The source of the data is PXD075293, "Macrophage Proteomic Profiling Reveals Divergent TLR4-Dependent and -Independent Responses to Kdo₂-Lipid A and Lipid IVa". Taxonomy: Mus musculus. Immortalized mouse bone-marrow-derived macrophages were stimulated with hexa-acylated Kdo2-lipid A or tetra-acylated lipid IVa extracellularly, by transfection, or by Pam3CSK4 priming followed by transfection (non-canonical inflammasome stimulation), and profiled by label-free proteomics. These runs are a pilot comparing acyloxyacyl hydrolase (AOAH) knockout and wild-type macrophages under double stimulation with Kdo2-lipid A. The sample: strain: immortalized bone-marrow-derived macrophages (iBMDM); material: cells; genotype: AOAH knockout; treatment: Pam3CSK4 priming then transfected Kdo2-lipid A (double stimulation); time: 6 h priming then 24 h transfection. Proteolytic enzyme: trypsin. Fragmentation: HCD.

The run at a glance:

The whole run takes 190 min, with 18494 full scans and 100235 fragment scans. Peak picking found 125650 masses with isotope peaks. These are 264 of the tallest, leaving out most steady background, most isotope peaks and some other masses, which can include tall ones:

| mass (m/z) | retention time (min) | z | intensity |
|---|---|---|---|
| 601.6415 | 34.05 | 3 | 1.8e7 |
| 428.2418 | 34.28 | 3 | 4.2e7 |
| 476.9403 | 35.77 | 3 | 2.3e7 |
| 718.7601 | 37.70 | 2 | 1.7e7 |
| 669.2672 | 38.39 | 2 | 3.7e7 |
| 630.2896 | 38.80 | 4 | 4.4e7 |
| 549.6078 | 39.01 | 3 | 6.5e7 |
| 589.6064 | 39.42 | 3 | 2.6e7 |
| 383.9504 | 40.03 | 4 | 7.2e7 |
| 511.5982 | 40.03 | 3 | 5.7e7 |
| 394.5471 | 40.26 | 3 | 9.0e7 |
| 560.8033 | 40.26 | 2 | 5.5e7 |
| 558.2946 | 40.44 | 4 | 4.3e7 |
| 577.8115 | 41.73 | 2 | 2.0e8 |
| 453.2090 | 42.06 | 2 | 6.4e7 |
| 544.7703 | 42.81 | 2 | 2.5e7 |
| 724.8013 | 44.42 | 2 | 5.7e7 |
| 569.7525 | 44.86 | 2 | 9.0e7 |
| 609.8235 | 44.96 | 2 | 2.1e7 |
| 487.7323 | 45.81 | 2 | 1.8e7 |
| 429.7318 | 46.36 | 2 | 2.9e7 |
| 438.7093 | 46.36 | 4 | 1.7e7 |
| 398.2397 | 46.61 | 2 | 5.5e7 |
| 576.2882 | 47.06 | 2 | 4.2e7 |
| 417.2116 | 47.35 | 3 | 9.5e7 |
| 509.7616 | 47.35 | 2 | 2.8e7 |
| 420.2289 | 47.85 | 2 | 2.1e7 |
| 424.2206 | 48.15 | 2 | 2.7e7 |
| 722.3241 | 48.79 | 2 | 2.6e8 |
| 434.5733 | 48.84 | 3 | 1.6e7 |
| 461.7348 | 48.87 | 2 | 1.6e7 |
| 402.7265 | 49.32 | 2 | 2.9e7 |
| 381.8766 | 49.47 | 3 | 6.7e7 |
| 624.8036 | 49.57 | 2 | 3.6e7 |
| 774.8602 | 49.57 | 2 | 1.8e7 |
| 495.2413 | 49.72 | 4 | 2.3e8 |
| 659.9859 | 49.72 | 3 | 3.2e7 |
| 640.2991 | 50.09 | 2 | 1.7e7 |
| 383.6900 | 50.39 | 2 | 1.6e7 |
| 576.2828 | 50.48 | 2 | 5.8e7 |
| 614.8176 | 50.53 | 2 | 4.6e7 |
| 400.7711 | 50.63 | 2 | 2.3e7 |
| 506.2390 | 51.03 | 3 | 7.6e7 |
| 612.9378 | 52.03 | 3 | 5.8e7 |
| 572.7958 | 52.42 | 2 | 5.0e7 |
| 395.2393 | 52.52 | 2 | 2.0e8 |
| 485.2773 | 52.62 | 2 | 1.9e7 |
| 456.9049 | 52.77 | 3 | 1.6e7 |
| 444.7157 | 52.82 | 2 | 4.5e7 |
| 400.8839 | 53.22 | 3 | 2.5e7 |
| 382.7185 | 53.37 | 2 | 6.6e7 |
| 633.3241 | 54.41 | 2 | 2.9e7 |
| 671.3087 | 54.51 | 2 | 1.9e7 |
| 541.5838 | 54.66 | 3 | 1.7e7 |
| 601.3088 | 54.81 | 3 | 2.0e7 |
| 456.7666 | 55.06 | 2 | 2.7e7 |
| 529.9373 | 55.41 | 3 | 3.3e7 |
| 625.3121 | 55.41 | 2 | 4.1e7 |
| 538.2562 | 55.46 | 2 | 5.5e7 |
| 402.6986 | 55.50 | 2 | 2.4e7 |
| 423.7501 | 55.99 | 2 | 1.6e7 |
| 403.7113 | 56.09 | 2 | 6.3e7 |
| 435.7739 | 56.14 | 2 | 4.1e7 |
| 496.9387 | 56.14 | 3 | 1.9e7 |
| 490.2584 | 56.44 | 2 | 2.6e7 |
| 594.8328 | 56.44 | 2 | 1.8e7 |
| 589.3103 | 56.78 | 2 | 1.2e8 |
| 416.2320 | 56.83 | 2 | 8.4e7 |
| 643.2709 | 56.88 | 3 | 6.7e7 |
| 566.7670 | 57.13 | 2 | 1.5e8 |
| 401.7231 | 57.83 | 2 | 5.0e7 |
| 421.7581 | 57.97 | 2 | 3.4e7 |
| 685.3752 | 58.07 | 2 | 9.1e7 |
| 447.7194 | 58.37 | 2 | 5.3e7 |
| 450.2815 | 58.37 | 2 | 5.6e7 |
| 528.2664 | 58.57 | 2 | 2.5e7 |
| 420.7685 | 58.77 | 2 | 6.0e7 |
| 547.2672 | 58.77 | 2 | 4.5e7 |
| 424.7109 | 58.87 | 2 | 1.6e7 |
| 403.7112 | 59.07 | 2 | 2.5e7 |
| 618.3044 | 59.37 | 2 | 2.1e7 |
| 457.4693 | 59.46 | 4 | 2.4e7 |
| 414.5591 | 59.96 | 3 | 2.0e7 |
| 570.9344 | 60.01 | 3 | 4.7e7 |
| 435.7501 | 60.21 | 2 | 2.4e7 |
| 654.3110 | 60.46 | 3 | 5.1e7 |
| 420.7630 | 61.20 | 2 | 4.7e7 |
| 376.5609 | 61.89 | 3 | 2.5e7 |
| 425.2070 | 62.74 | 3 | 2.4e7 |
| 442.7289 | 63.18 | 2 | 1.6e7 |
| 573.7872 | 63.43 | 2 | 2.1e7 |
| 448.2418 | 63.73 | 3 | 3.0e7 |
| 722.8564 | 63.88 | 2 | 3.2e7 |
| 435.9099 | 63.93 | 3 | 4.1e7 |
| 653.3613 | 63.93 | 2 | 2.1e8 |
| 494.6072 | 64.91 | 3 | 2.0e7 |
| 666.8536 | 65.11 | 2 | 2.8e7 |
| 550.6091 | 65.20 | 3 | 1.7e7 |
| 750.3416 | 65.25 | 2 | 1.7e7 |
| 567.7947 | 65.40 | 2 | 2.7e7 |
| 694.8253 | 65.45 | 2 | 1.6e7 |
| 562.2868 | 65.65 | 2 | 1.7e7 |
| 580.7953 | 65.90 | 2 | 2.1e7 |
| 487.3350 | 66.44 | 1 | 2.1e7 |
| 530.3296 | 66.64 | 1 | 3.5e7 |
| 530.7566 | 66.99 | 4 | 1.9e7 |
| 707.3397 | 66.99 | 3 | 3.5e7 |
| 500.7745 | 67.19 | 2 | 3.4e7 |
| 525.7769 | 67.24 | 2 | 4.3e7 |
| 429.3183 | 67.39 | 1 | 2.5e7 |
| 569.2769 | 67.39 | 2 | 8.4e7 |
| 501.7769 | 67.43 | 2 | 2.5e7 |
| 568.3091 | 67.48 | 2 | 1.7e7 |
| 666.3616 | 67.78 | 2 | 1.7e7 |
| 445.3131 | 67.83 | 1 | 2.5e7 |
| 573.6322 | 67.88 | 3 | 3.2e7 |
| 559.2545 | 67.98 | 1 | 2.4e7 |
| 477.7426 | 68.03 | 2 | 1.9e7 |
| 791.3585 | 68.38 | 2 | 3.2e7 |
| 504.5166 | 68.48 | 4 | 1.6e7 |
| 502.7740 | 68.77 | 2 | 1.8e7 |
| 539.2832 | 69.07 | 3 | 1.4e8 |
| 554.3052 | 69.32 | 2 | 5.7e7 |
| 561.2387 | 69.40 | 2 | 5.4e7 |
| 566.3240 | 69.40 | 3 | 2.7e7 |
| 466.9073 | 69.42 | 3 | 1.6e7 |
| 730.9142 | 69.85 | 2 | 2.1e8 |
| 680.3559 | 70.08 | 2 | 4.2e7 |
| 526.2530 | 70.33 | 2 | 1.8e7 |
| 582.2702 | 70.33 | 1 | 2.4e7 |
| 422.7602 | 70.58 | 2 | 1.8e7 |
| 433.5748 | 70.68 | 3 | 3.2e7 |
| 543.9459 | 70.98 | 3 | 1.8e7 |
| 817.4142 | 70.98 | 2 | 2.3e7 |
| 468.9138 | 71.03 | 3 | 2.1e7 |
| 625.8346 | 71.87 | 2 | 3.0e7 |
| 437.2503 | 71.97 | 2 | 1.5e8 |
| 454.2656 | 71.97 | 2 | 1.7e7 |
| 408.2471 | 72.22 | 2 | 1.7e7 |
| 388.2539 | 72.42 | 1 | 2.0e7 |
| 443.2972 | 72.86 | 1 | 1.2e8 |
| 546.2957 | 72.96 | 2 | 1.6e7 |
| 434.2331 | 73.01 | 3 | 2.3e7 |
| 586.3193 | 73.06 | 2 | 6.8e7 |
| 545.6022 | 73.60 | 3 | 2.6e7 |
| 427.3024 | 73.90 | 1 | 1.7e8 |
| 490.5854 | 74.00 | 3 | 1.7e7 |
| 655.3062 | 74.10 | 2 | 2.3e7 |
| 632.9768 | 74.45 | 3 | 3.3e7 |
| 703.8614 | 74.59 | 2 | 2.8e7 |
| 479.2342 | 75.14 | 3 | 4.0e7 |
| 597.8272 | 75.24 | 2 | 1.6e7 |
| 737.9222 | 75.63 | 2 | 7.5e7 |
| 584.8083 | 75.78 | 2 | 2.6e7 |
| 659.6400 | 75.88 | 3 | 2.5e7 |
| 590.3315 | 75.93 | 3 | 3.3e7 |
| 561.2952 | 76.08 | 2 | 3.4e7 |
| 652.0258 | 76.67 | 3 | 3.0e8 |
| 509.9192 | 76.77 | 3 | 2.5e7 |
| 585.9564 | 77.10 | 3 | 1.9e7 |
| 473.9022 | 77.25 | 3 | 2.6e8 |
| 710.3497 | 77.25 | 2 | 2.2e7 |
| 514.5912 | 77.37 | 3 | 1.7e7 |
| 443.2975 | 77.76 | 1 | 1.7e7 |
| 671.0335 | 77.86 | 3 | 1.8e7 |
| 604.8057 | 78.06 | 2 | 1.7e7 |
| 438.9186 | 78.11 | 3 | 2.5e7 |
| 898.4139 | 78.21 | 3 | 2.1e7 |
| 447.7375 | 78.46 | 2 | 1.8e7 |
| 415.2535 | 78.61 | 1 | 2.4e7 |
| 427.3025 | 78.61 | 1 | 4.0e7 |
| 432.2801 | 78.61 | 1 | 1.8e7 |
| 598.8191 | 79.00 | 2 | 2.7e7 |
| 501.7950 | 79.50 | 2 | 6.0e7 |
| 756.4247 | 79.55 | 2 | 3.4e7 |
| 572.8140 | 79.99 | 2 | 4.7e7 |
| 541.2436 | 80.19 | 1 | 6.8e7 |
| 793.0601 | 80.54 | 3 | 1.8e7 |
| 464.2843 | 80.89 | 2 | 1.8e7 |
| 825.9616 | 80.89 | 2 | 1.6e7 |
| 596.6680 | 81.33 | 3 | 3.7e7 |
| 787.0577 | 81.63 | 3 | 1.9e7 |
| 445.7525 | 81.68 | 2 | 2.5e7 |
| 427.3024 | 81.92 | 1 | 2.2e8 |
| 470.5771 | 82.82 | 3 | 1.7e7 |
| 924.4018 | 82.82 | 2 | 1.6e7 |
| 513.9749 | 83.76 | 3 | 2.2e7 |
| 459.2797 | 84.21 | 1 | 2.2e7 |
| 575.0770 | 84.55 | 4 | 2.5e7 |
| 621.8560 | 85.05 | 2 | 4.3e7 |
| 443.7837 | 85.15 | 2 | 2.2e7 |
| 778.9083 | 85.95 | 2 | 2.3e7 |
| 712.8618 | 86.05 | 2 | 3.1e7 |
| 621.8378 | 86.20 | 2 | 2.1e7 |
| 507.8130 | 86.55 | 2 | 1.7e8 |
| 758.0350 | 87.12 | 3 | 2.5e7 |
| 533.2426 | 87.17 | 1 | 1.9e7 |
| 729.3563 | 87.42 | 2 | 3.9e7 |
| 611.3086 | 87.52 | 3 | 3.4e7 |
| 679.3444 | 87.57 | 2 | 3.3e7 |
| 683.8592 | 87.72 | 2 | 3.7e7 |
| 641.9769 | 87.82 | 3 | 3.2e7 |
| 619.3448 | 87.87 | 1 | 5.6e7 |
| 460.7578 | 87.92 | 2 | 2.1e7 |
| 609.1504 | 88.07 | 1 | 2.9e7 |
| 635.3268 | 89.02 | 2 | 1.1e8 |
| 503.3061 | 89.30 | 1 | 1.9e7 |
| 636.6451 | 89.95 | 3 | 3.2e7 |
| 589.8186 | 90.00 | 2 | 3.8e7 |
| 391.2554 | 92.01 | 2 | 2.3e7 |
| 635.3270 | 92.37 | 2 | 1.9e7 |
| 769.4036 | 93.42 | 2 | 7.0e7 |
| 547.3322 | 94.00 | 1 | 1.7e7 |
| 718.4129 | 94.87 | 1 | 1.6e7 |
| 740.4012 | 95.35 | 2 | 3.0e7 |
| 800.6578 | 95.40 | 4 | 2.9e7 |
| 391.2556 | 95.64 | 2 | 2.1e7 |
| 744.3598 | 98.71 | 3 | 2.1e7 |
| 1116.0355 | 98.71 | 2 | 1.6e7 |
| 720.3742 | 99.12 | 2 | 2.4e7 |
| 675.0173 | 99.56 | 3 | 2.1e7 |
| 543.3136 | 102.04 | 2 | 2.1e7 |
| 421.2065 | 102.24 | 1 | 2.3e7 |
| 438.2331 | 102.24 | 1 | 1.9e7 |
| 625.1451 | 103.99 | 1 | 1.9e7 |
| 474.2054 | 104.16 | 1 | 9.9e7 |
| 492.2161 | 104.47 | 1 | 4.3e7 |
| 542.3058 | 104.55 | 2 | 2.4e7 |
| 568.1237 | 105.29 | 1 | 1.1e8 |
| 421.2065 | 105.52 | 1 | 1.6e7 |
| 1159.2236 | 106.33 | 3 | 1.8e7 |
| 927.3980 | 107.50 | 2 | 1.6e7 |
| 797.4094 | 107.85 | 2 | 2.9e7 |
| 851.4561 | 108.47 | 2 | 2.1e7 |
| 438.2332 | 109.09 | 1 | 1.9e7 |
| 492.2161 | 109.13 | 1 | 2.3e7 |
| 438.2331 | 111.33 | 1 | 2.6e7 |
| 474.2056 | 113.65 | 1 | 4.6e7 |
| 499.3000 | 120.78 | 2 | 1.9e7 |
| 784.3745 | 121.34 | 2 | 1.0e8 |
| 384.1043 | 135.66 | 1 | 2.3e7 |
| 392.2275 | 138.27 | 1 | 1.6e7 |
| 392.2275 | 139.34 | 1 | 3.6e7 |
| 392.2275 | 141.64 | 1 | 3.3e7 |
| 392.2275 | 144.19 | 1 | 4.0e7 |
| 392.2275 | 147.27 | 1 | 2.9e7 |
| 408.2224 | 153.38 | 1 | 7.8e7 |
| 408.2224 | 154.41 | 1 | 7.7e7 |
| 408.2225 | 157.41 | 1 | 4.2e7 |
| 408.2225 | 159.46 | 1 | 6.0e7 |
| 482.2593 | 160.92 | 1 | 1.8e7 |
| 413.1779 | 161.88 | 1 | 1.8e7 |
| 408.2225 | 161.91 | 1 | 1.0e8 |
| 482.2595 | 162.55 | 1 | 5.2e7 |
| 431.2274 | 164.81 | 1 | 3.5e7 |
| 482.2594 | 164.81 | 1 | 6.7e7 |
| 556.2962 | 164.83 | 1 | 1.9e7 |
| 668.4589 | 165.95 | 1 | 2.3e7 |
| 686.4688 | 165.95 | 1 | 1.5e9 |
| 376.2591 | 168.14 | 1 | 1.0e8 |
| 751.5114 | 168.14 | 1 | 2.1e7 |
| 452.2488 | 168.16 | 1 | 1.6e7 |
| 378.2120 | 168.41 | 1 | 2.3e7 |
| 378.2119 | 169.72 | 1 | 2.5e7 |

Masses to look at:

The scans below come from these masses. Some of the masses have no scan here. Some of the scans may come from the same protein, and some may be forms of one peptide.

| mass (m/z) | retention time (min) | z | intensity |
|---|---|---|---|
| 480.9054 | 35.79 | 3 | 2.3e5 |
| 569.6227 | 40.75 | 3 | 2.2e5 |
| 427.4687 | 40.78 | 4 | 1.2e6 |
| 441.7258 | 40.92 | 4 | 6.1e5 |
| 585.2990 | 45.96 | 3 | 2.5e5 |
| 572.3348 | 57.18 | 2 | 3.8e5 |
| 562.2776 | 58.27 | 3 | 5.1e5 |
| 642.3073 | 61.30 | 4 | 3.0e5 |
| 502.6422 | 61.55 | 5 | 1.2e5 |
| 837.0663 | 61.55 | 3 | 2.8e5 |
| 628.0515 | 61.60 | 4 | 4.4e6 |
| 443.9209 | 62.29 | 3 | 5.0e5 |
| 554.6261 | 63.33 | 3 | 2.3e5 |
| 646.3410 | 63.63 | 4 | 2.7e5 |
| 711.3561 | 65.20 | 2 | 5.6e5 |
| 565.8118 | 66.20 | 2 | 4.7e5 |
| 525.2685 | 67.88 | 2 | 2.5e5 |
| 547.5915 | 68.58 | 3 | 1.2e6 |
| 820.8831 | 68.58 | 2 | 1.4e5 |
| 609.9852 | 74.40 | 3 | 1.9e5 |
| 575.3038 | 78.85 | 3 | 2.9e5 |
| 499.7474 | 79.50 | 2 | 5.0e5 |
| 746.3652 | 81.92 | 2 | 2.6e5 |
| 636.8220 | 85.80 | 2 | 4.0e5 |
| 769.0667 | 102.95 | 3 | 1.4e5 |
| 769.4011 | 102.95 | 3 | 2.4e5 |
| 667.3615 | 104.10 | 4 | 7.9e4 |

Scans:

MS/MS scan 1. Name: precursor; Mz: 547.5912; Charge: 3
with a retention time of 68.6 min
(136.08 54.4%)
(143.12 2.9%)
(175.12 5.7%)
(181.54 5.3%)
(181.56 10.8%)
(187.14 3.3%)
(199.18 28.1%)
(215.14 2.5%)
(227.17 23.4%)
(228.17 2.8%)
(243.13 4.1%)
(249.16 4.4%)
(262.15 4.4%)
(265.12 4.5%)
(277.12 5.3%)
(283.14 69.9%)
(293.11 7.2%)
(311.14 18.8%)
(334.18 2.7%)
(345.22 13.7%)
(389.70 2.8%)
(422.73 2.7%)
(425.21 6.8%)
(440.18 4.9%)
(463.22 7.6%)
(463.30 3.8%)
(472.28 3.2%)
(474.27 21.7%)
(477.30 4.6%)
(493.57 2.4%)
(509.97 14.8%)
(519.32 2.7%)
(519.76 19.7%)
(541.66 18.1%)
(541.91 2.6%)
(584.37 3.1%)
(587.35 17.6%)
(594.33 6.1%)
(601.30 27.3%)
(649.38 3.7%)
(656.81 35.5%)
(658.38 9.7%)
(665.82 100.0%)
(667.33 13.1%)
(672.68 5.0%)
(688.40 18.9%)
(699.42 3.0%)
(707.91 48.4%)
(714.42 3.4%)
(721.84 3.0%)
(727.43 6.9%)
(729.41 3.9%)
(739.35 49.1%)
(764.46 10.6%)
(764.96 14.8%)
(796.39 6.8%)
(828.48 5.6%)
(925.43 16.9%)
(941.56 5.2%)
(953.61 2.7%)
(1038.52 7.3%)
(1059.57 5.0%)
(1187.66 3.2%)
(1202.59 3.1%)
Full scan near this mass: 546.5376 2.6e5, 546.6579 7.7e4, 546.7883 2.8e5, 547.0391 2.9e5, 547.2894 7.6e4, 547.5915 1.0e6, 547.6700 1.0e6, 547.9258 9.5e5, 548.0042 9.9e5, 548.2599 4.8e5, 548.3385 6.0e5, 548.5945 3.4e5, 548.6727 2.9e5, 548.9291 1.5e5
Proposed peptides:
  YFEYIEENKYSR (almost certain, 99%)
From: Heterogeneous nuclear ribonucleoprotein U (Hnrnpu, Q8VEK3)
Annotation: 175.12 y1 | 262.15 y2 | 425.21 y3 | 334.18 y5++ | 796.39 y6 | 925.43 y7 | 463.22 y7++ | 1038.52 y8 | 519.76 y8++ | 601.30 y9++ | 665.82 y10++ | 739.35 y11++ | 311.14 b2 | 440.18 b3 | 389.70 y6-H2O++ | 656.81 y10-H2O++ | 283.14 a2 | 541.91 parent-NH3+++ | 215.14 int IE-CO | 243.13 int IE | 265.12 int EY-CO | 277.12 int FE | 293.11 int EY | 136.08 imm Y

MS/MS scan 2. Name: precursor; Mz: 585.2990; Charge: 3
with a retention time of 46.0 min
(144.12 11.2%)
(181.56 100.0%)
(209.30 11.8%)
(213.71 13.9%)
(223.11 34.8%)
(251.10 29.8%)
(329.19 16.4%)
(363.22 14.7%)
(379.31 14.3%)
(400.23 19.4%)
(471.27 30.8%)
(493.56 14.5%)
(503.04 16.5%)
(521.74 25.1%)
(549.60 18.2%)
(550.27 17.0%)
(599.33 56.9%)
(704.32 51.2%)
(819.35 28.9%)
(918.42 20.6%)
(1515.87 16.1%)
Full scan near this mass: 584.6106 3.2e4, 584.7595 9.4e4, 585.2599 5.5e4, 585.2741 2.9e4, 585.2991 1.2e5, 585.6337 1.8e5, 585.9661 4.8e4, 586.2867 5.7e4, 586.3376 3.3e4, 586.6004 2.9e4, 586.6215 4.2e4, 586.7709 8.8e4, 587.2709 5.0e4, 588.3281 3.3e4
Proposed peptides:
  KVQAEDEANGLQAAPGR (highly likely, 90%)
From: CAP-Gly domain-containing linker protein 1 (Clip1, Q922J3)
Annotation: 329.19 y3 | 400.23 y4 | 471.27 y5 | 599.33 y6 | 521.74 b10++

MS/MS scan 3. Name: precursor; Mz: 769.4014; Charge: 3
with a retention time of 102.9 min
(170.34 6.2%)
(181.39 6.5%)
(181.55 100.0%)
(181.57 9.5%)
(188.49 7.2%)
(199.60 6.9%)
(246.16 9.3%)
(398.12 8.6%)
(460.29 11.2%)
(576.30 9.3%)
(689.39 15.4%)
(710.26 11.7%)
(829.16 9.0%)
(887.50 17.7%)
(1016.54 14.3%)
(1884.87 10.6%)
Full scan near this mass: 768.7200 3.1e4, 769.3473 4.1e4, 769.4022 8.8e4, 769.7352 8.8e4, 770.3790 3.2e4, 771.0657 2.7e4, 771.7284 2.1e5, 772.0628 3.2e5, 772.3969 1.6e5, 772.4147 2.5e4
Proposed peptides:
  LIDAYIIQC[Carbamidomethyl]QAEAQEVTIAR picked at isotope +1 (highly likely, 90%)
From: BRO1 domain-containing protein BROX (Brox, Q8K2Q7)
Annotation: 246.16 y2 | 460.29 y4 | 887.50 y8 | 1016.54 y9 | 576.30 b5 | 689.39 b6

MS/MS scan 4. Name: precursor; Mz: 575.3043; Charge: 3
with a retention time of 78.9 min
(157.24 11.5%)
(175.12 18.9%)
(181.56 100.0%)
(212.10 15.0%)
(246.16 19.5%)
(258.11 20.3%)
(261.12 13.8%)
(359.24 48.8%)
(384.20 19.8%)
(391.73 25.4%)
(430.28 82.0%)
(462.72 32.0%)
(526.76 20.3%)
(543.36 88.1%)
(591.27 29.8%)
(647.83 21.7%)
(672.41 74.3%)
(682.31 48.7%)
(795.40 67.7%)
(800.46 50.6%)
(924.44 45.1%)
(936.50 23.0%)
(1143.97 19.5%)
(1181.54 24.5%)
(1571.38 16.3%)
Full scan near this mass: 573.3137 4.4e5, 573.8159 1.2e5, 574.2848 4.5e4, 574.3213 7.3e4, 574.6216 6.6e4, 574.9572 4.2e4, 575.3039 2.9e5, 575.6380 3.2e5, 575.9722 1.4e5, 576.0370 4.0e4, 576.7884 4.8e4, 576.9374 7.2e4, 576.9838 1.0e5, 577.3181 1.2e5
Proposed peptides:
  ATSHVGEIEQELALAR (almost certain, 99%)
From: CAP-Gly domain-containing linker protein 1 (Clip1, Q922J3)
Annotation: 175.12 y1 | 246.16 y2 | 359.24 y3 | 430.28 y4 | 543.36 y5 | 672.41 y6 | 800.46 y7 | 682.31 b7 | 795.40 b8 | 924.44 b9 | 462.72 b9++ | 526.76 b10++ | 1181.54 b11 | 591.27 b11++ | 391.73 y7-H2O++ | 258.11 int EQ

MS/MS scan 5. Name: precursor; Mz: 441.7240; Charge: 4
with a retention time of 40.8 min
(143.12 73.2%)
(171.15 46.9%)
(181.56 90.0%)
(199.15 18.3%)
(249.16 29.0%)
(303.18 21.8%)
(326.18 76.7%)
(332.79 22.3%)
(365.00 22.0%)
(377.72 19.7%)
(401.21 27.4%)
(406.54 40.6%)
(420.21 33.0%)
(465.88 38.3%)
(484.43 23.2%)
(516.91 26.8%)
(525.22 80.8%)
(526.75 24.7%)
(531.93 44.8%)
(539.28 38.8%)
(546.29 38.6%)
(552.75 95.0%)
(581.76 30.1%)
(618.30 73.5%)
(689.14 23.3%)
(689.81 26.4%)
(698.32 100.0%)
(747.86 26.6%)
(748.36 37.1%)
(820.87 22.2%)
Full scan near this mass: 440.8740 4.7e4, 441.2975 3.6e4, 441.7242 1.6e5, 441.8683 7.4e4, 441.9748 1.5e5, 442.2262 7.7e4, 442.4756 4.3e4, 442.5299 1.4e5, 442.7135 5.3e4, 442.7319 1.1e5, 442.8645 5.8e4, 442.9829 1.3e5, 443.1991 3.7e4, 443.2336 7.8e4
Proposed peptides:
  AVVVC[Carbamidomethyl]PKDEDYK[Carbamidomethyl]QR (about even, 50%)
  AVVVC[Carbamidomethyl]PK[Carbamidomethyl]DEDYKQR (less likely, 10%)
  AVVVC[Carbamidomethyl]PKDE[Carbamidomethyl]DYKQR (less likely, 5%)
Too few site-determining ions to place the modification firmly.
From: Heterogeneous nuclear ribonucleoprotein U (Hnrnpu, Q8VEK3), if the peptide is right
Annotation (best match): 303.18 y2 | 326.18 y4++ | 618.30 y9++ | 698.32 y10++ | 465.88 y10+++ | 747.86 y11++ | 531.93 y12+++ | 377.72 b7++ | 748.36 y5-H2O | 689.81 y10-NH3++ | 143.12 a2 | 171.15 int VV-CO | 199.15 int VV

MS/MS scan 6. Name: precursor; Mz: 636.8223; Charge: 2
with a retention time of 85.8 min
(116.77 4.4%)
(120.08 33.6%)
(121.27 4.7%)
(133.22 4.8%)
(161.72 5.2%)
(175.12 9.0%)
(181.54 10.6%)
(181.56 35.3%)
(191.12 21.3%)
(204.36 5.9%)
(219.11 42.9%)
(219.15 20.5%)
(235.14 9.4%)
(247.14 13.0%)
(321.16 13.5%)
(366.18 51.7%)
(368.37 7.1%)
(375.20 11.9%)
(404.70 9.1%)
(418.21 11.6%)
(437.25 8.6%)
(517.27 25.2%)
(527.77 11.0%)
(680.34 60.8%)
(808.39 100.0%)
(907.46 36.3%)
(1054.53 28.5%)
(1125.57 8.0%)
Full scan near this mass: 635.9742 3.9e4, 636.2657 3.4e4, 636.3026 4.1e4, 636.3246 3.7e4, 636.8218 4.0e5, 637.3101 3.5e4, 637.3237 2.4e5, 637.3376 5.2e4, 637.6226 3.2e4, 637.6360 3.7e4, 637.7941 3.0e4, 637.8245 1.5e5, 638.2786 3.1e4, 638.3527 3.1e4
Proposed peptides:
  FAFVQYVNER (almost certain, 99%)
From: Heterogeneous nuclear ribonucleoproteins C1/C2 (Hnrnpc, Q9Z204)
Annotation: 175.12 y1 | 418.21 y3 | 517.27 y4 | 680.34 y5 | 808.39 y6 | 404.70 y6++ | 907.46 y7 | 1054.53 y8 | 527.77 y8++ | 1125.57 y9 | 219.11 b2 | 366.18 b3 | 191.12 a2 | 219.15 int FV-CO | 247.14 int FV | 375.20 int FVQ | 120.08 imm F

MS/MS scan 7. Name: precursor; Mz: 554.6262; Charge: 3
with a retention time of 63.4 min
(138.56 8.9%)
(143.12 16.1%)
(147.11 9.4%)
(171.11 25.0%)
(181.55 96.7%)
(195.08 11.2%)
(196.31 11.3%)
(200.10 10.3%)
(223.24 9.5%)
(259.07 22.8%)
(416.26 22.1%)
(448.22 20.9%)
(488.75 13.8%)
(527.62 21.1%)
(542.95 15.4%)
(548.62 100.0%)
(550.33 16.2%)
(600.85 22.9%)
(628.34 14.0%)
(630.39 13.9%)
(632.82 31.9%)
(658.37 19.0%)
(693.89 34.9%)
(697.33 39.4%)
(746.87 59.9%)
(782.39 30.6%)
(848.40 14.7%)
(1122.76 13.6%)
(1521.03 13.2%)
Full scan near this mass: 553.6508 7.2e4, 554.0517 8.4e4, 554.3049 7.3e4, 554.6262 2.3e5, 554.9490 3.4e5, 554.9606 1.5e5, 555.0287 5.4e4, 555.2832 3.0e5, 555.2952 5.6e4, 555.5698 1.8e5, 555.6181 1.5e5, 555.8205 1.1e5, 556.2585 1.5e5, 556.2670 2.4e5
Proposed peptides:
  QM[Oxidation]ADTGK[Carbamidomethyl]LNTLLQR (less likely, 35%)
From: Heterogeneous nuclear ribonucleoprotein U (Hnrnpu, Q8VEK3), if the peptide is right
Annotation: 416.26 y3 | 630.39 y5 | 550.33 y9++ | 600.85 y10++ | 658.37 y11++ | 693.89 y12++ | 259.07 b2-NH3 | 548.62 parent-H2O+++

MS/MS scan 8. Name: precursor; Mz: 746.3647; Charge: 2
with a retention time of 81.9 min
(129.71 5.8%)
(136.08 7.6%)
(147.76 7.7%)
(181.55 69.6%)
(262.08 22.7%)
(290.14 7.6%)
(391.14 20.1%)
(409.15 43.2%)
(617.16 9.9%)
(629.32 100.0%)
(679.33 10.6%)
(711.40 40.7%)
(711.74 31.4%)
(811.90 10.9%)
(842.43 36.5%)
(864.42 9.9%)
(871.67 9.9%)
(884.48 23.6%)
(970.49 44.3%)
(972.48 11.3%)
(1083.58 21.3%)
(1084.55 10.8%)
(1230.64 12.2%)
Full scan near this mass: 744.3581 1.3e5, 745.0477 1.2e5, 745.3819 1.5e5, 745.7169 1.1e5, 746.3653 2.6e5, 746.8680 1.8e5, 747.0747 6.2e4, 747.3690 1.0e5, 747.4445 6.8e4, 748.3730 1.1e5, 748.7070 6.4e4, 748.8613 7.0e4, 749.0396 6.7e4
Proposed peptides:
  C[Carbamidomethyl]TFIQNVPLEDR (almost certain, 99%)
From: Heterogeneous nuclear ribonucleoprotein U (Hnrnpu, Q8VEK3)
Annotation: 290.14 y2 | 629.32 y5 | 842.43 y7 | 970.49 y8 | 1083.58 y9 | 1230.64 y10 | 262.08 b2 | 409.15 b3 | 391.14 b3-H2O

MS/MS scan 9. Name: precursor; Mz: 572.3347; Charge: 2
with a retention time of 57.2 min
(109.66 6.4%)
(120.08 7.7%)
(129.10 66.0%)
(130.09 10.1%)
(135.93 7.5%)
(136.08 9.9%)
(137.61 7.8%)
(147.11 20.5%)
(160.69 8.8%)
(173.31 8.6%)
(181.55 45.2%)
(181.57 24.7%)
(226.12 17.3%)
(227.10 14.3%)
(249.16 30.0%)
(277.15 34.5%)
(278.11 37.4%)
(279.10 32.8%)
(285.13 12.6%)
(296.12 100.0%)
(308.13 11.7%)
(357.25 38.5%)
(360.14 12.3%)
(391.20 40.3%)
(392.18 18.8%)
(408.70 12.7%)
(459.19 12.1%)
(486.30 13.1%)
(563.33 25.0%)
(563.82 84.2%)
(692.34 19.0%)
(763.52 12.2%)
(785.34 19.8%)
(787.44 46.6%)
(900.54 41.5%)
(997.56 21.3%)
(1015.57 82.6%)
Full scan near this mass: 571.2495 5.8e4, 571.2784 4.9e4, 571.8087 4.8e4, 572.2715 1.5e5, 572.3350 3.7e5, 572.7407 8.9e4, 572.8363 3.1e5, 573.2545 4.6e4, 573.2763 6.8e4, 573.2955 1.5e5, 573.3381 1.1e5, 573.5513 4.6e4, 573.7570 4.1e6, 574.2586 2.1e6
Proposed peptides:
  KDISTLEPLK (more likely than not, 70%)
  KDLSTIEPLK (less likely, 25%)
These differ only by I and L, which have the same mass.
From: Acidic leucine-rich nuclear phosphoprotein 32 family member A (Anp32a, O35381) (or a close relative)
Annotation (best match): 147.11 y1 | 357.25 y3 | 486.30 y4 | 900.54 y8 | 1015.57 y9 | 997.56 b9 | 129.10 y1-H2O | 130.09 y1-NH3 | 226.12 b2-H2O | 227.10 b2-NH3 | 563.33 parent-H2O++ | 563.82 parent-NH3++

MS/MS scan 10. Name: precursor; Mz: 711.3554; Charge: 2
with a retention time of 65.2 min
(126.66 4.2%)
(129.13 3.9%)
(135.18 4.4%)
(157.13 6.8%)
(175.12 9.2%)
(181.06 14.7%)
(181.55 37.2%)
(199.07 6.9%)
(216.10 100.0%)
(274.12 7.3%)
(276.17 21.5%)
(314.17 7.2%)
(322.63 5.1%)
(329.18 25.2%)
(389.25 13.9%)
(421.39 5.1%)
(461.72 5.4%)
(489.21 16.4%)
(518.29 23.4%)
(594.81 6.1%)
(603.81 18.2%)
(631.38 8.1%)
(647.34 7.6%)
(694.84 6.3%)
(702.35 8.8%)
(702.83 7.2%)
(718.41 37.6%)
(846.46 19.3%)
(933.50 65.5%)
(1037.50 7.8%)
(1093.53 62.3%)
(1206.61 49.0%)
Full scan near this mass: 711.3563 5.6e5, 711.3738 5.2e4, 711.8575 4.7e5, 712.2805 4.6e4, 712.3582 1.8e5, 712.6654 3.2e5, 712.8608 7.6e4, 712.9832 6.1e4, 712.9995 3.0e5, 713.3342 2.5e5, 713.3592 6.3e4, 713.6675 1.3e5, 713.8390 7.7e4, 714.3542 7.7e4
Proposed peptides:
  SQLC[Carbamidomethyl]SQSLEITR (almost certain, 99%)
From: General vesicular transport factor p115 (Uso1, Q9Z1Z0)
Annotation: 175.12 y1 | 276.17 y2 | 389.25 y3 | 518.29 y4 | 631.38 y5 | 718.41 y6 | 846.46 y7 | 933.50 y8 | 1093.53 y9 | 1206.61 y10 | 603.81 y10++ | 216.10 b2 | 329.18 b3 | 489.21 b4 | 594.81 y10-H2O++ | 199.07 b2-NH3 | 702.35 parent-H2O++ | 274.12 int LC[Carbamidomethyl]

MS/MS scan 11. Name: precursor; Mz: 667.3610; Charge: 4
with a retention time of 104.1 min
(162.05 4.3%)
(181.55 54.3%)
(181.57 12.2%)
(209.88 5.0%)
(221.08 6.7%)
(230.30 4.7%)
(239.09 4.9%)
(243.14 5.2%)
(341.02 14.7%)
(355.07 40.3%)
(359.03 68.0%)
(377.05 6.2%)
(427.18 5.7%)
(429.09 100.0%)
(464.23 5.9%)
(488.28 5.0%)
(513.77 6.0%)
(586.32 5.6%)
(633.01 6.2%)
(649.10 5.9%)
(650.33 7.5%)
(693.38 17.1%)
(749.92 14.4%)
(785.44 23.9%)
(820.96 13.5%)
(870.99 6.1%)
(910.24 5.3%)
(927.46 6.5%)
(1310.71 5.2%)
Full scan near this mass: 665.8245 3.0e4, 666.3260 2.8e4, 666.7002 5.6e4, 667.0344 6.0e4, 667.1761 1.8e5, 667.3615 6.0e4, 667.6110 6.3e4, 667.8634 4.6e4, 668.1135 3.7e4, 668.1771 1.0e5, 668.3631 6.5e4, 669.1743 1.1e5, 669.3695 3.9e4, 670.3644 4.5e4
Proposed peptides:
  LQREEAAEVAALDVANIISSTGRPR (highly likely, 90%)
From: HIRA-interacting protein 3 (Hirip3, Q8BLH7)
Annotation: 586.32 y11++ | 693.38 y13++ | 749.92 y14++ | 785.44 y15++ | 820.96 y16++ | 927.46 b8 | 464.23 b8++ | 513.77 b9++

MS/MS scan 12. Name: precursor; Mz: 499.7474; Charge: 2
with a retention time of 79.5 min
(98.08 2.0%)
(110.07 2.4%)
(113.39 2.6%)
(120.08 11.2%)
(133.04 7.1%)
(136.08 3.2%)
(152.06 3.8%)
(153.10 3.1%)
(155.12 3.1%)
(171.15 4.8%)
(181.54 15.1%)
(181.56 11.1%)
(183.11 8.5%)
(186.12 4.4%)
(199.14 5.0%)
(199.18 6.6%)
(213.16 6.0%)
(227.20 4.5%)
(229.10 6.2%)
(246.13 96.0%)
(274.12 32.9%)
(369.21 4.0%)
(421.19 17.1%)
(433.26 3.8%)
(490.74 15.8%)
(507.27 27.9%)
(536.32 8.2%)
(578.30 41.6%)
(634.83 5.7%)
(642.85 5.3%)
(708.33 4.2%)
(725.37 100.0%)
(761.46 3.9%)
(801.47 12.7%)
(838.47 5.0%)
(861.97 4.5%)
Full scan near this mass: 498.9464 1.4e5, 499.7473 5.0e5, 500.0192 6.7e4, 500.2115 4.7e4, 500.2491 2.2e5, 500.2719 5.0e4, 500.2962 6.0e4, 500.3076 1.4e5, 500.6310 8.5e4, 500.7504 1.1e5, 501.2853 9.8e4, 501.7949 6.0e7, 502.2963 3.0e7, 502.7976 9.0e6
Proposed peptides:
  C[Carbamidomethyl]LFAGFQR (almost certain, 98%)
From: Heterogeneous nuclear ribonucleoprotein U (Hnrnpu, Q8VEK3)
Annotation: 507.27 y4 | 578.30 y5 | 725.37 y6 | 274.12 b2 | 421.19 b3 | 133.04 a1 | 246.13 a2 | 490.74 parent-H2O++ | 120.08 imm F

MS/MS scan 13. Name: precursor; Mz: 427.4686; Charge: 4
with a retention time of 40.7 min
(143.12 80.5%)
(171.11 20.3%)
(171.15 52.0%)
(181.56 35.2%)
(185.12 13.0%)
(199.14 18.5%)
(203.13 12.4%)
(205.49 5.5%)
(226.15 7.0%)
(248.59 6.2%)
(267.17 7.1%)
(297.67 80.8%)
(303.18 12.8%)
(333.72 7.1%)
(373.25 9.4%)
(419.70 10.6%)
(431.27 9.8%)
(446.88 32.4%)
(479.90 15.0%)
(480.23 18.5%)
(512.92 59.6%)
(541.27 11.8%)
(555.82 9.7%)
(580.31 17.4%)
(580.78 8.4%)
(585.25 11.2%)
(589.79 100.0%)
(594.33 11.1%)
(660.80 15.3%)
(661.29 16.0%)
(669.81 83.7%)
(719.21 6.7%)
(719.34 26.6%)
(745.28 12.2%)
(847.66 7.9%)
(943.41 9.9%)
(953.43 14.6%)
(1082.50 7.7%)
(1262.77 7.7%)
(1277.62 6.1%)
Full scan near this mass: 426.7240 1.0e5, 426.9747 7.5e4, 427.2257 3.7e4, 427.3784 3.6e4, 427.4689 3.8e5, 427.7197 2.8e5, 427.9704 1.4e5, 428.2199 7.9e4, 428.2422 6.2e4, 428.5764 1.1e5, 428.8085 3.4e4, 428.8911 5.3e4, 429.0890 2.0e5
Proposed peptides:
  AVVVC[Carbamidomethyl]PKDEDYKQR (almost certain, 99%)
From: Heterogeneous nuclear ribonucleoprotein U (Hnrnpu, Q8VEK3)
Annotation: 303.18 y2 | 431.27 y3 | 594.33 y4 | 297.67 y4++ | 419.70 y6++ | 953.43 y7 | 541.27 y8++ | 589.79 y9++ | 669.81 y10++ | 446.88 y10+++ | 719.34 y11++ | 479.90 y11+++ | 512.92 y12+++ | 171.11 b2 | 580.78 y9-H2O++ | 660.80 y10-H2O++ | 661.29 y10-NH3++ | 143.12 a2 | 171.15 int VV-CO | 199.14 int VV | 226.15 int PK | 585.25 int PKDED | 480.23 y11+++ isotope

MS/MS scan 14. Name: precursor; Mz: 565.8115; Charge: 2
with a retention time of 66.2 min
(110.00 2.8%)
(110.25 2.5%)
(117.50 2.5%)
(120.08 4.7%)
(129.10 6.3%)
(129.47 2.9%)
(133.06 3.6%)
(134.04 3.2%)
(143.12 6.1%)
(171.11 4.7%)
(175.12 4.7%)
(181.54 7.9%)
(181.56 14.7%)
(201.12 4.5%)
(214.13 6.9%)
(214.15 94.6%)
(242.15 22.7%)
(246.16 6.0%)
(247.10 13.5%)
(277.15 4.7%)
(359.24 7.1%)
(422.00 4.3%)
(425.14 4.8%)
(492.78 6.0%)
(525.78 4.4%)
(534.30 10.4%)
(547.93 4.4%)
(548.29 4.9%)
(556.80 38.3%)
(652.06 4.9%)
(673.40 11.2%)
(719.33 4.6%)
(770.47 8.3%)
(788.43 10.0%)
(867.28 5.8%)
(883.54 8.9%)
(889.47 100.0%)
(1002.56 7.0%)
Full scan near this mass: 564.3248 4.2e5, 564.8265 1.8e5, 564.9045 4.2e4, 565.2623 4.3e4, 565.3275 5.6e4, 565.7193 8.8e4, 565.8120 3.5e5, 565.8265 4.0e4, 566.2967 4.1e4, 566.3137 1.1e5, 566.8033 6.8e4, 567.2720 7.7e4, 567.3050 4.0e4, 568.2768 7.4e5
Proposed peptides:
  [Acetyl]-KATVEVTNAR (about even, 55%)
From: dual-specificity kinase (Clk4, B0QZP9), if the peptide is right
Annotation: 175.12 y1 | 246.16 y2 | 788.43 y7 | 889.47 y8 | 171.11 b1 | 242.15 b2 | 277.15 b5-H2O++ | 143.12 a1 | 214.15 a2 | 556.80 parent-H2O++ | 201.12 int TV

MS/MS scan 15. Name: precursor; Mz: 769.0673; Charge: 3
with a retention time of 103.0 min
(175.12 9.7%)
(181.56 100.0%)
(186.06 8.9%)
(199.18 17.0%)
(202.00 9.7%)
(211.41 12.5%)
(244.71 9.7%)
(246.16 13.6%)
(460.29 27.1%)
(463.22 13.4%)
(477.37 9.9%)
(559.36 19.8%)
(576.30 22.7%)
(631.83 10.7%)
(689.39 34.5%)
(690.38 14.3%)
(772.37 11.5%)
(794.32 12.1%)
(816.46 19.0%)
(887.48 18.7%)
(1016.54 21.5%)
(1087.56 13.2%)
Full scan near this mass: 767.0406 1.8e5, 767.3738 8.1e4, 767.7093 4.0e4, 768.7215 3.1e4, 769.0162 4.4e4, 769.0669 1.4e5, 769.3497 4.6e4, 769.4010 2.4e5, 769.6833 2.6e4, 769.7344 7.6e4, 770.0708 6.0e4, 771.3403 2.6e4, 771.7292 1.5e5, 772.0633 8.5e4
Proposed peptides:
  LIDAYIIQC[Carbamidomethyl]QAEAQEVTIAR (almost certain, 99%)
From: BRO1 domain-containing protein BROX (Brox, Q8K2Q7)
Annotation: 175.12 y1 | 246.16 y2 | 460.29 y4 | 559.36 y5 | 816.46 y7 | 887.48 y8 | 1016.54 y9 | 1087.56 y10 | 576.30 b5 | 689.39 b6 | 199.18 a2 | 463.22 int IDAY

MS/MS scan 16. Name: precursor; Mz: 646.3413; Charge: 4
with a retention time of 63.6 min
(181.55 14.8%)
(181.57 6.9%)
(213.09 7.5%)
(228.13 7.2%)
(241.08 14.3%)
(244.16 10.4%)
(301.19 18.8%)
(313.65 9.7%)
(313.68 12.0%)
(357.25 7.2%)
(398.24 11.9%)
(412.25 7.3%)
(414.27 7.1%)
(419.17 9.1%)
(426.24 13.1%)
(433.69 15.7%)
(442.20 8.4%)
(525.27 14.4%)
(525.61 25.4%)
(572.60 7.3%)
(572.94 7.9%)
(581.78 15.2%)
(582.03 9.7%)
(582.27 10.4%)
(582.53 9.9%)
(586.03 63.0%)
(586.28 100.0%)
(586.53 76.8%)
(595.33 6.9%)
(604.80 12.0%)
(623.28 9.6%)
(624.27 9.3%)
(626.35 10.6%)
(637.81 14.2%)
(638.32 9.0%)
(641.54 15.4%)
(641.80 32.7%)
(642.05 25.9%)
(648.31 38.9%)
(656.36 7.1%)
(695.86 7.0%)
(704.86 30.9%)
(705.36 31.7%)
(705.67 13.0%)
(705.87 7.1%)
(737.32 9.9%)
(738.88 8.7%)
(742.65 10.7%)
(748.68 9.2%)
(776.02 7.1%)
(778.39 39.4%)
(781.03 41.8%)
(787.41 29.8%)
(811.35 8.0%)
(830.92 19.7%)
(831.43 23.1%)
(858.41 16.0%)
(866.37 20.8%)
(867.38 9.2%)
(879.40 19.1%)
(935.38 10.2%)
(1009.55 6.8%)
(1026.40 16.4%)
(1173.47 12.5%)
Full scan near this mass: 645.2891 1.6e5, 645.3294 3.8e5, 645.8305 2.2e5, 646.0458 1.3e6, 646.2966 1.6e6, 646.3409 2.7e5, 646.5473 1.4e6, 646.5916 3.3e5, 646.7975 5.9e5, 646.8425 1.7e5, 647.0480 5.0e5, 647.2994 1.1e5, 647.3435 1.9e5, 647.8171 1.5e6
Proposed peptides:
  AADRLPNLASPSAEGPPRPSPGTAPR (about even, 60%)
From: Target of Myb1 membrane trafficking protein (Tom1, O88746), if the peptide is right
Annotation: 595.33 y12++ | 738.88 y15++ | 787.41 y16++ | 525.27 y16+++ | 830.92 y17++ | 426.24 b8++ | 1009.55 b10 | 525.61 y16+++ isotope | 831.43 y17++ isotope

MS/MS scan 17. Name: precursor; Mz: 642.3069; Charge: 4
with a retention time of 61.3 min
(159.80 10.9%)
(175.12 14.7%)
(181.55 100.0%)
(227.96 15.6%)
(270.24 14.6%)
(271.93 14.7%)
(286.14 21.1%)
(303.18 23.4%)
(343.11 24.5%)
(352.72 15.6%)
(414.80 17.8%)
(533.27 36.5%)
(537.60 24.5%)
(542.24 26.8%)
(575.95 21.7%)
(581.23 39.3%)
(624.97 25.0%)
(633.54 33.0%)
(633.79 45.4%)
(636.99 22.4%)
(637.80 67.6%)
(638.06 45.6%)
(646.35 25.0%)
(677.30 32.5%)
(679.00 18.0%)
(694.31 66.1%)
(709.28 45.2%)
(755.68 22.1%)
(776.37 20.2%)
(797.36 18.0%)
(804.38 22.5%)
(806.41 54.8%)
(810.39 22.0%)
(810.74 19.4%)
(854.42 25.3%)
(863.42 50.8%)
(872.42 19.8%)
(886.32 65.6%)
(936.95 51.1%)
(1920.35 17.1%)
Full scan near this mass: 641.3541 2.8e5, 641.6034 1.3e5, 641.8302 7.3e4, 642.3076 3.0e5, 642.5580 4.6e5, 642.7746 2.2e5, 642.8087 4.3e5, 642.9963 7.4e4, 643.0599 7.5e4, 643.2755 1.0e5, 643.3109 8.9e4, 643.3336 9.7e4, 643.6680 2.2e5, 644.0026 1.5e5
Proposed peptides:
  HQEGEIFDTEKEK[Carbamidomethyl]YEITEQR (less likely, 10%)
  HQEGEIFDTEK[Carbamidomethyl]EKYEITEQR (less likely, 10%)
  HQEGEIFDTEKEKYE[Carbamidomethyl]ITEQR (less likely, 5%)
  HQEGEIFDTEKE[Carbamidomethyl]KYEITEQR (less likely, 5%)
Too few site-determining ions to place the modification firmly.
From: Large ribosomal subunit protein eL6 (Rpl6, P47911), if the peptide is right
Annotation (best match): 175.12 y1 | 303.18 y2 | 533.27 y4 | 646.35 y5 | 537.60 y12+++ | 863.42 y13++ | 575.95 y13+++ | 936.95 y14++ | 624.97 y14+++ | 810.39 y19+++ | 581.23 b5 | 694.31 b6 | 637.80 parent-H2O++++ | 638.06 parent-H2O++++ isotope

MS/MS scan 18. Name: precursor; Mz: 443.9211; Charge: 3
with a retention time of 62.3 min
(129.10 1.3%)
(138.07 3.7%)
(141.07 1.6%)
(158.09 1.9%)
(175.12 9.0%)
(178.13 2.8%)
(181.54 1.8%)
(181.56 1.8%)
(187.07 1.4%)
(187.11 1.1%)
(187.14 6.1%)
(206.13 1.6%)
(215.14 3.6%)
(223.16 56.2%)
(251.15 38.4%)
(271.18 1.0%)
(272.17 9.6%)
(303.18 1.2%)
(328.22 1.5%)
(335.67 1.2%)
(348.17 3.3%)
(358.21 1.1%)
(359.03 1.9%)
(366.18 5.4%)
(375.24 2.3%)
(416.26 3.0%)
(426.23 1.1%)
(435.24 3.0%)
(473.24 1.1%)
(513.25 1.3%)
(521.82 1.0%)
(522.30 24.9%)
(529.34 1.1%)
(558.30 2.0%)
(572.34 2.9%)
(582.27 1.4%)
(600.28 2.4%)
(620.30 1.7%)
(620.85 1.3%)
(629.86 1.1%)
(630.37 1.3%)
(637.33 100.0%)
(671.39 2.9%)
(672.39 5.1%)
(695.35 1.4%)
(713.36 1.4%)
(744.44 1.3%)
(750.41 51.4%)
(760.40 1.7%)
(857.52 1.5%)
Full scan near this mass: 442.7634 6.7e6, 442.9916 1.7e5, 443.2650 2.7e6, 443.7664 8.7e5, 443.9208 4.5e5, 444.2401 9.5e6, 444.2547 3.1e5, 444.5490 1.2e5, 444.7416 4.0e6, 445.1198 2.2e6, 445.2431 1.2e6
Proposed peptides:
  ADTGKLNTLLQR (highly likely, 90%)
From: Heterogeneous nuclear ribonucleoprotein U (Hnrnpu, Q8VEK3)
Annotation: 175.12 y1 | 303.18 y2 | 416.26 y3 | 529.34 y4 | 744.44 y6 | 857.52 y7 | 521.82 y9++ | 572.34 y10++ | 629.86 y11++ | 187.07 b2 | 473.24 b5 | 158.09 y1-NH3 | 620.85 y11-H2O++

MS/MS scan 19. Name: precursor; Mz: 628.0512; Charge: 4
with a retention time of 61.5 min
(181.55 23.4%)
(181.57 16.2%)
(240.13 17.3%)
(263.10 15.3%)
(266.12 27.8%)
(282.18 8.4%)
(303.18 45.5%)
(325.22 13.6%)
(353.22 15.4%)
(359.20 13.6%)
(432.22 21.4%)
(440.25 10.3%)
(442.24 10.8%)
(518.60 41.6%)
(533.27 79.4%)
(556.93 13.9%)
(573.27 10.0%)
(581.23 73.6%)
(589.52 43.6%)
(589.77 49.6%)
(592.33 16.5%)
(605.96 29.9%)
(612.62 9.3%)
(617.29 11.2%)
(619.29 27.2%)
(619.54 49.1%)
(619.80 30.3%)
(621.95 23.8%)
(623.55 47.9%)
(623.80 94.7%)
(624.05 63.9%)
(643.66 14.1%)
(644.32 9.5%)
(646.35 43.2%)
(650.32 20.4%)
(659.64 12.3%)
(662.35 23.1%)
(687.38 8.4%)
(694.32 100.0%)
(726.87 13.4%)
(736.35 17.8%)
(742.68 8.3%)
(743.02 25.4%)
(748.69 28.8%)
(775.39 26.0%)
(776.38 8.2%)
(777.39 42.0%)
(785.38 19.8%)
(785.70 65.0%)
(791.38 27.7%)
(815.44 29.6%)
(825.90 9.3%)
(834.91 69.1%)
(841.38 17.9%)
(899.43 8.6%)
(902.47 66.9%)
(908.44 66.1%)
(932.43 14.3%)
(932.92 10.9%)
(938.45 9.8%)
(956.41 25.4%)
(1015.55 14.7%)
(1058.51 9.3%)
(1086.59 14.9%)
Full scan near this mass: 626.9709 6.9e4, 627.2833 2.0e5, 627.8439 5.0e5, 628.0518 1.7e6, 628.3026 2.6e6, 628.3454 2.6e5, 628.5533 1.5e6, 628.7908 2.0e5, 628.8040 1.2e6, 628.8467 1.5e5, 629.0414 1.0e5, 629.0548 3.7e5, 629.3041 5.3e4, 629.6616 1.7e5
Proposed peptides:
  HQEGEIFDTEKEKYEITEQR (almost certain, 99%)
From: Large ribosomal subunit protein eL6 (Rpl6, P47911)
Annotation: 303.18 y2 | 432.22 y3 | 533.27 y4 | 646.35 y5 | 775.39 y6 | 938.45 y7 | 662.35 y10++ | 726.87 y11++ | 777.39 y12++ | 518.60 y12+++ | 834.91 y13++ | 556.93 y13+++ | 908.44 y14++ | 605.96 y14+++ | 643.66 y15+++ | 748.69 y18+++ | 791.38 y19+++ | 266.12 b2 | 581.23 b5 | 694.32 b6 | 841.38 b7 | 956.41 b8 | 932.43 b15++ | 621.95 b15+++ | 659.64 b16+++ | 736.35 b18+++ | 825.90 y13-H2O++ | 899.43 y14-H2O++ | 623.55 parent-H2O++++ | 623.80 parent-NH3++++ | 263.10 int FD | 624.05 parent-NH3++++ isotope

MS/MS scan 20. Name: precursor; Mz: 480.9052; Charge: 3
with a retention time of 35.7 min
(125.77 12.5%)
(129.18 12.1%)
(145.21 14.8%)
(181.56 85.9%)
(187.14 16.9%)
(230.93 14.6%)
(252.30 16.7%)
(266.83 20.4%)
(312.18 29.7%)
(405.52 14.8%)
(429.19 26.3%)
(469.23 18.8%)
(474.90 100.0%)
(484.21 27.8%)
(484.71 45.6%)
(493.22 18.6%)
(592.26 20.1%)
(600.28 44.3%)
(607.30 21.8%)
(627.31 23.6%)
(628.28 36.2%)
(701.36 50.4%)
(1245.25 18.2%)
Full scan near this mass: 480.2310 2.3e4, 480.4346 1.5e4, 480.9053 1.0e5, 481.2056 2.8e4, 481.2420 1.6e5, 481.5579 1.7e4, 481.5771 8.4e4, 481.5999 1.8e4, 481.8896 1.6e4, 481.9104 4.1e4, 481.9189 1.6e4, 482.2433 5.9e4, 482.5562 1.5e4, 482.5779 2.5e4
Proposed peptides:
  QLTIQHQQEC[Carbamidomethyl]R (highly likely, 90%)
From: Tyrosine-protein phosphatase non-receptor type 7 (Ptpn7, Q8BUM3)
Annotation: 592.26 y4 | 429.19 y6++ | 493.22 y7++ | 600.28 y9++ | 484.21 y7-H2O++ | 484.71 y7-NH3++ | 474.90 parent-H2O+++

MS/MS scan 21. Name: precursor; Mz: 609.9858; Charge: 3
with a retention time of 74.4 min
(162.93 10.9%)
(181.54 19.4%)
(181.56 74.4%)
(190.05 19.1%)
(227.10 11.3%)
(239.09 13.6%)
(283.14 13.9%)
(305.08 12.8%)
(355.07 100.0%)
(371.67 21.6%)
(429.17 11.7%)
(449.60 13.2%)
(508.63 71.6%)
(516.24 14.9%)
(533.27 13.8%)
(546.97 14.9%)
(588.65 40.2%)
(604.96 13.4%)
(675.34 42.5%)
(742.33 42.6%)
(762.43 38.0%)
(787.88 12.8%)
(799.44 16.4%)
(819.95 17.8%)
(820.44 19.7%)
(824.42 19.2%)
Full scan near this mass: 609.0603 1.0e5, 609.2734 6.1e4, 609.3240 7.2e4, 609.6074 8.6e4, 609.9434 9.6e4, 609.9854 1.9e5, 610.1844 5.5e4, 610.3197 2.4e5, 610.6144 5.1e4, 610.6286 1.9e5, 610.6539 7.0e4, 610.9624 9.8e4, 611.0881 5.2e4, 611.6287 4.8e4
Proposed peptides:
  [Acetyl]-M[Oxidation]DPSEFKPTPLRVPR (about even, 60%)
From: DNA repair protein SWI5 homolog (Swi5, A0A0A0MQ99), if the peptide is right
Annotation: 762.43 y13++ | 508.63 y13+++ | 819.95 y14++ | 546.97 y14+++ | 190.05 b1 | 305.08 b2 | 588.65 parent-CH4SO+++

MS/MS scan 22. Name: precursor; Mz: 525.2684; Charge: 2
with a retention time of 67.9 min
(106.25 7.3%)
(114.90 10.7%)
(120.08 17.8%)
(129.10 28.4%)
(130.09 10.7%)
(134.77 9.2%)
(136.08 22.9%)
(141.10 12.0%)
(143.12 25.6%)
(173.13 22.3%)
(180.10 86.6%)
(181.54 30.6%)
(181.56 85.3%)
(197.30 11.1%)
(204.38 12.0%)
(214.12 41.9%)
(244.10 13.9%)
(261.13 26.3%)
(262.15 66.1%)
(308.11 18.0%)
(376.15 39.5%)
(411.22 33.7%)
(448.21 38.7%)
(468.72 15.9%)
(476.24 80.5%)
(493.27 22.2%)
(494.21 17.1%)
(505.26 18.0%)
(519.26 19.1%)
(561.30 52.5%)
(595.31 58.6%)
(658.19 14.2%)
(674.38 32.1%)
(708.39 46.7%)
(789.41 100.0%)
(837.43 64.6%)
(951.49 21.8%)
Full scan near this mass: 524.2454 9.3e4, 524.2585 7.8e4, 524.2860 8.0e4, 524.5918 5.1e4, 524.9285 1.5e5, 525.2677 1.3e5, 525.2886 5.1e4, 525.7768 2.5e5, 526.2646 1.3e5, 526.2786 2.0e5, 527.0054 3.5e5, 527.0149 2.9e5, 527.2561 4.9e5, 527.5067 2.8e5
Proposed peptides:
  LM[Oxidation]DLLADSR (almost certain, 99%)
From: General vesicular transport factor p115 (Uso1, Q9Z1Z0)
Annotation: 262.15 y2 | 448.21 y4 | 561.30 y5 | 674.38 y6 | 789.41 y7 | 468.72 y8++ | 261.13 b2 | 376.15 b3 | 493.27 parent-CH4SO++

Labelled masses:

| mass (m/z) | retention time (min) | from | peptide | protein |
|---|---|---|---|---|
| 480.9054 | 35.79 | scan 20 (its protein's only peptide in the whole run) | QLTIQHQQEC[Carbamidomethyl]R | Ptpn7 (rests on one peptide) |
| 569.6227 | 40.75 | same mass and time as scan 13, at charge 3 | AVVVC[Carbamidomethyl]PKDEDYKQR | Hnrnpu |
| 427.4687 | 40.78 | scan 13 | AVVVC[Carbamidomethyl]PKDEDYKQR | Hnrnpu |
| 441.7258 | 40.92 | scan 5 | AVVVC[Carbamidomethyl]PKDEDYK[Carbamidomethyl]QR (uncertain) | Hnrnpu, if the peptide is right |
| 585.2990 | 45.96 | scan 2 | KVQAEDEANGLQAAPGR | Clip1 |
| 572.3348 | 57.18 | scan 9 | KDISTLEPLK (I or L uncertain) | Anp32a (or a close relative) |
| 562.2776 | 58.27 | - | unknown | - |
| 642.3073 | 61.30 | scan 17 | HQEGEIFDTEKEK[Carbamidomethyl]YEITEQR (only a guess) | Rpl6, if the peptide is right |
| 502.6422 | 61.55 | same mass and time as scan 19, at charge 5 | HQEGEIFDTEKEKYEITEQR | Rpl6 |
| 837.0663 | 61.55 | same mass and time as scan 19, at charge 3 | HQEGEIFDTEKEKYEITEQR | Rpl6 |
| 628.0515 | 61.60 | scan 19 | HQEGEIFDTEKEKYEITEQR | Rpl6 |
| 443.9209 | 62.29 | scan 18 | ADTGKLNTLLQR | Hnrnpu |
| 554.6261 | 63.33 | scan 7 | QM[Oxidation]ADTGK[Carbamidomethyl]LNTLLQR (only a guess) | Hnrnpu, if the peptide is right |
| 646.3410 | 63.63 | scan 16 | AADRLPNLASPSAEGPPRPSPGTAPR (uncertain) | Tom1, if the peptide is right |
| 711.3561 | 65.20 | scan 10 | SQLC[Carbamidomethyl]SQSLEITR | Uso1 |
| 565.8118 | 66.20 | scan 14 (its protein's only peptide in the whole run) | [Acetyl]-KATVEVTNAR (uncertain) | Clk4, if the peptide is right (rests on one peptide) |
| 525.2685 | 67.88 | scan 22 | LM[Oxidation]DLLADSR | Uso1 |
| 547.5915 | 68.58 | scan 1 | YFEYIEENKYSR | Hnrnpu |
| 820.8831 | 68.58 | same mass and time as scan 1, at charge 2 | YFEYIEENKYSR | Hnrnpu |
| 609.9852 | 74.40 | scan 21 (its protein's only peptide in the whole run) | [Acetyl]-M[Oxidation]DPSEFKPTPLRVPR (uncertain) | Swi5, if the peptide is right (rests on one peptide) |
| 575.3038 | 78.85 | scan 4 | ATSHVGEIEQELALAR | Clip1 |
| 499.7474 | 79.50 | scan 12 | C[Carbamidomethyl]LFAGFQR | Hnrnpu |
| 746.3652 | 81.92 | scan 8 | C[Carbamidomethyl]TFIQNVPLEDR | Hnrnpu |
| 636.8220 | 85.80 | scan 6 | FAFVQYVNER | Hnrnpc |
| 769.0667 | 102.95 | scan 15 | LIDAYIIQC[Carbamidomethyl]QAEAQEVTIAR | Brox |
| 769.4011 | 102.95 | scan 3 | LIDAYIIQC[Carbamidomethyl]QAEAQEVTIAR picked at isotope +1 | Brox |
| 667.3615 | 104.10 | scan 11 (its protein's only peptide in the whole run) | LQREEAAEVAALDVANIISSTGRPR | Hirip3 (rests on one peptide) |

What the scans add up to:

- Scans 1, 8, 12, 13 and 18: 5 peptides of Heterogeneous nuclear ribonucleoprotein U (Hnrnpu, Q8VEK3). These scans cover residues 233-244, 449-460, 523-534, 570-577 and 579-592 of its 800 residues. Scans 5 and 7 may belong here too.
- Scans 2 and 4: 2 peptides of CAP-Gly domain-containing linker protein 1 (Clip1, Q922J3). These scans cover residues 127-143 and 380-395 of its 1391 residues.
- Scans 10 and 22: 2 peptides of General vesicular transport factor p115 (Uso1, Q9Z1Z0). These scans cover residues 171-179 and 799-810 of its 959 residues.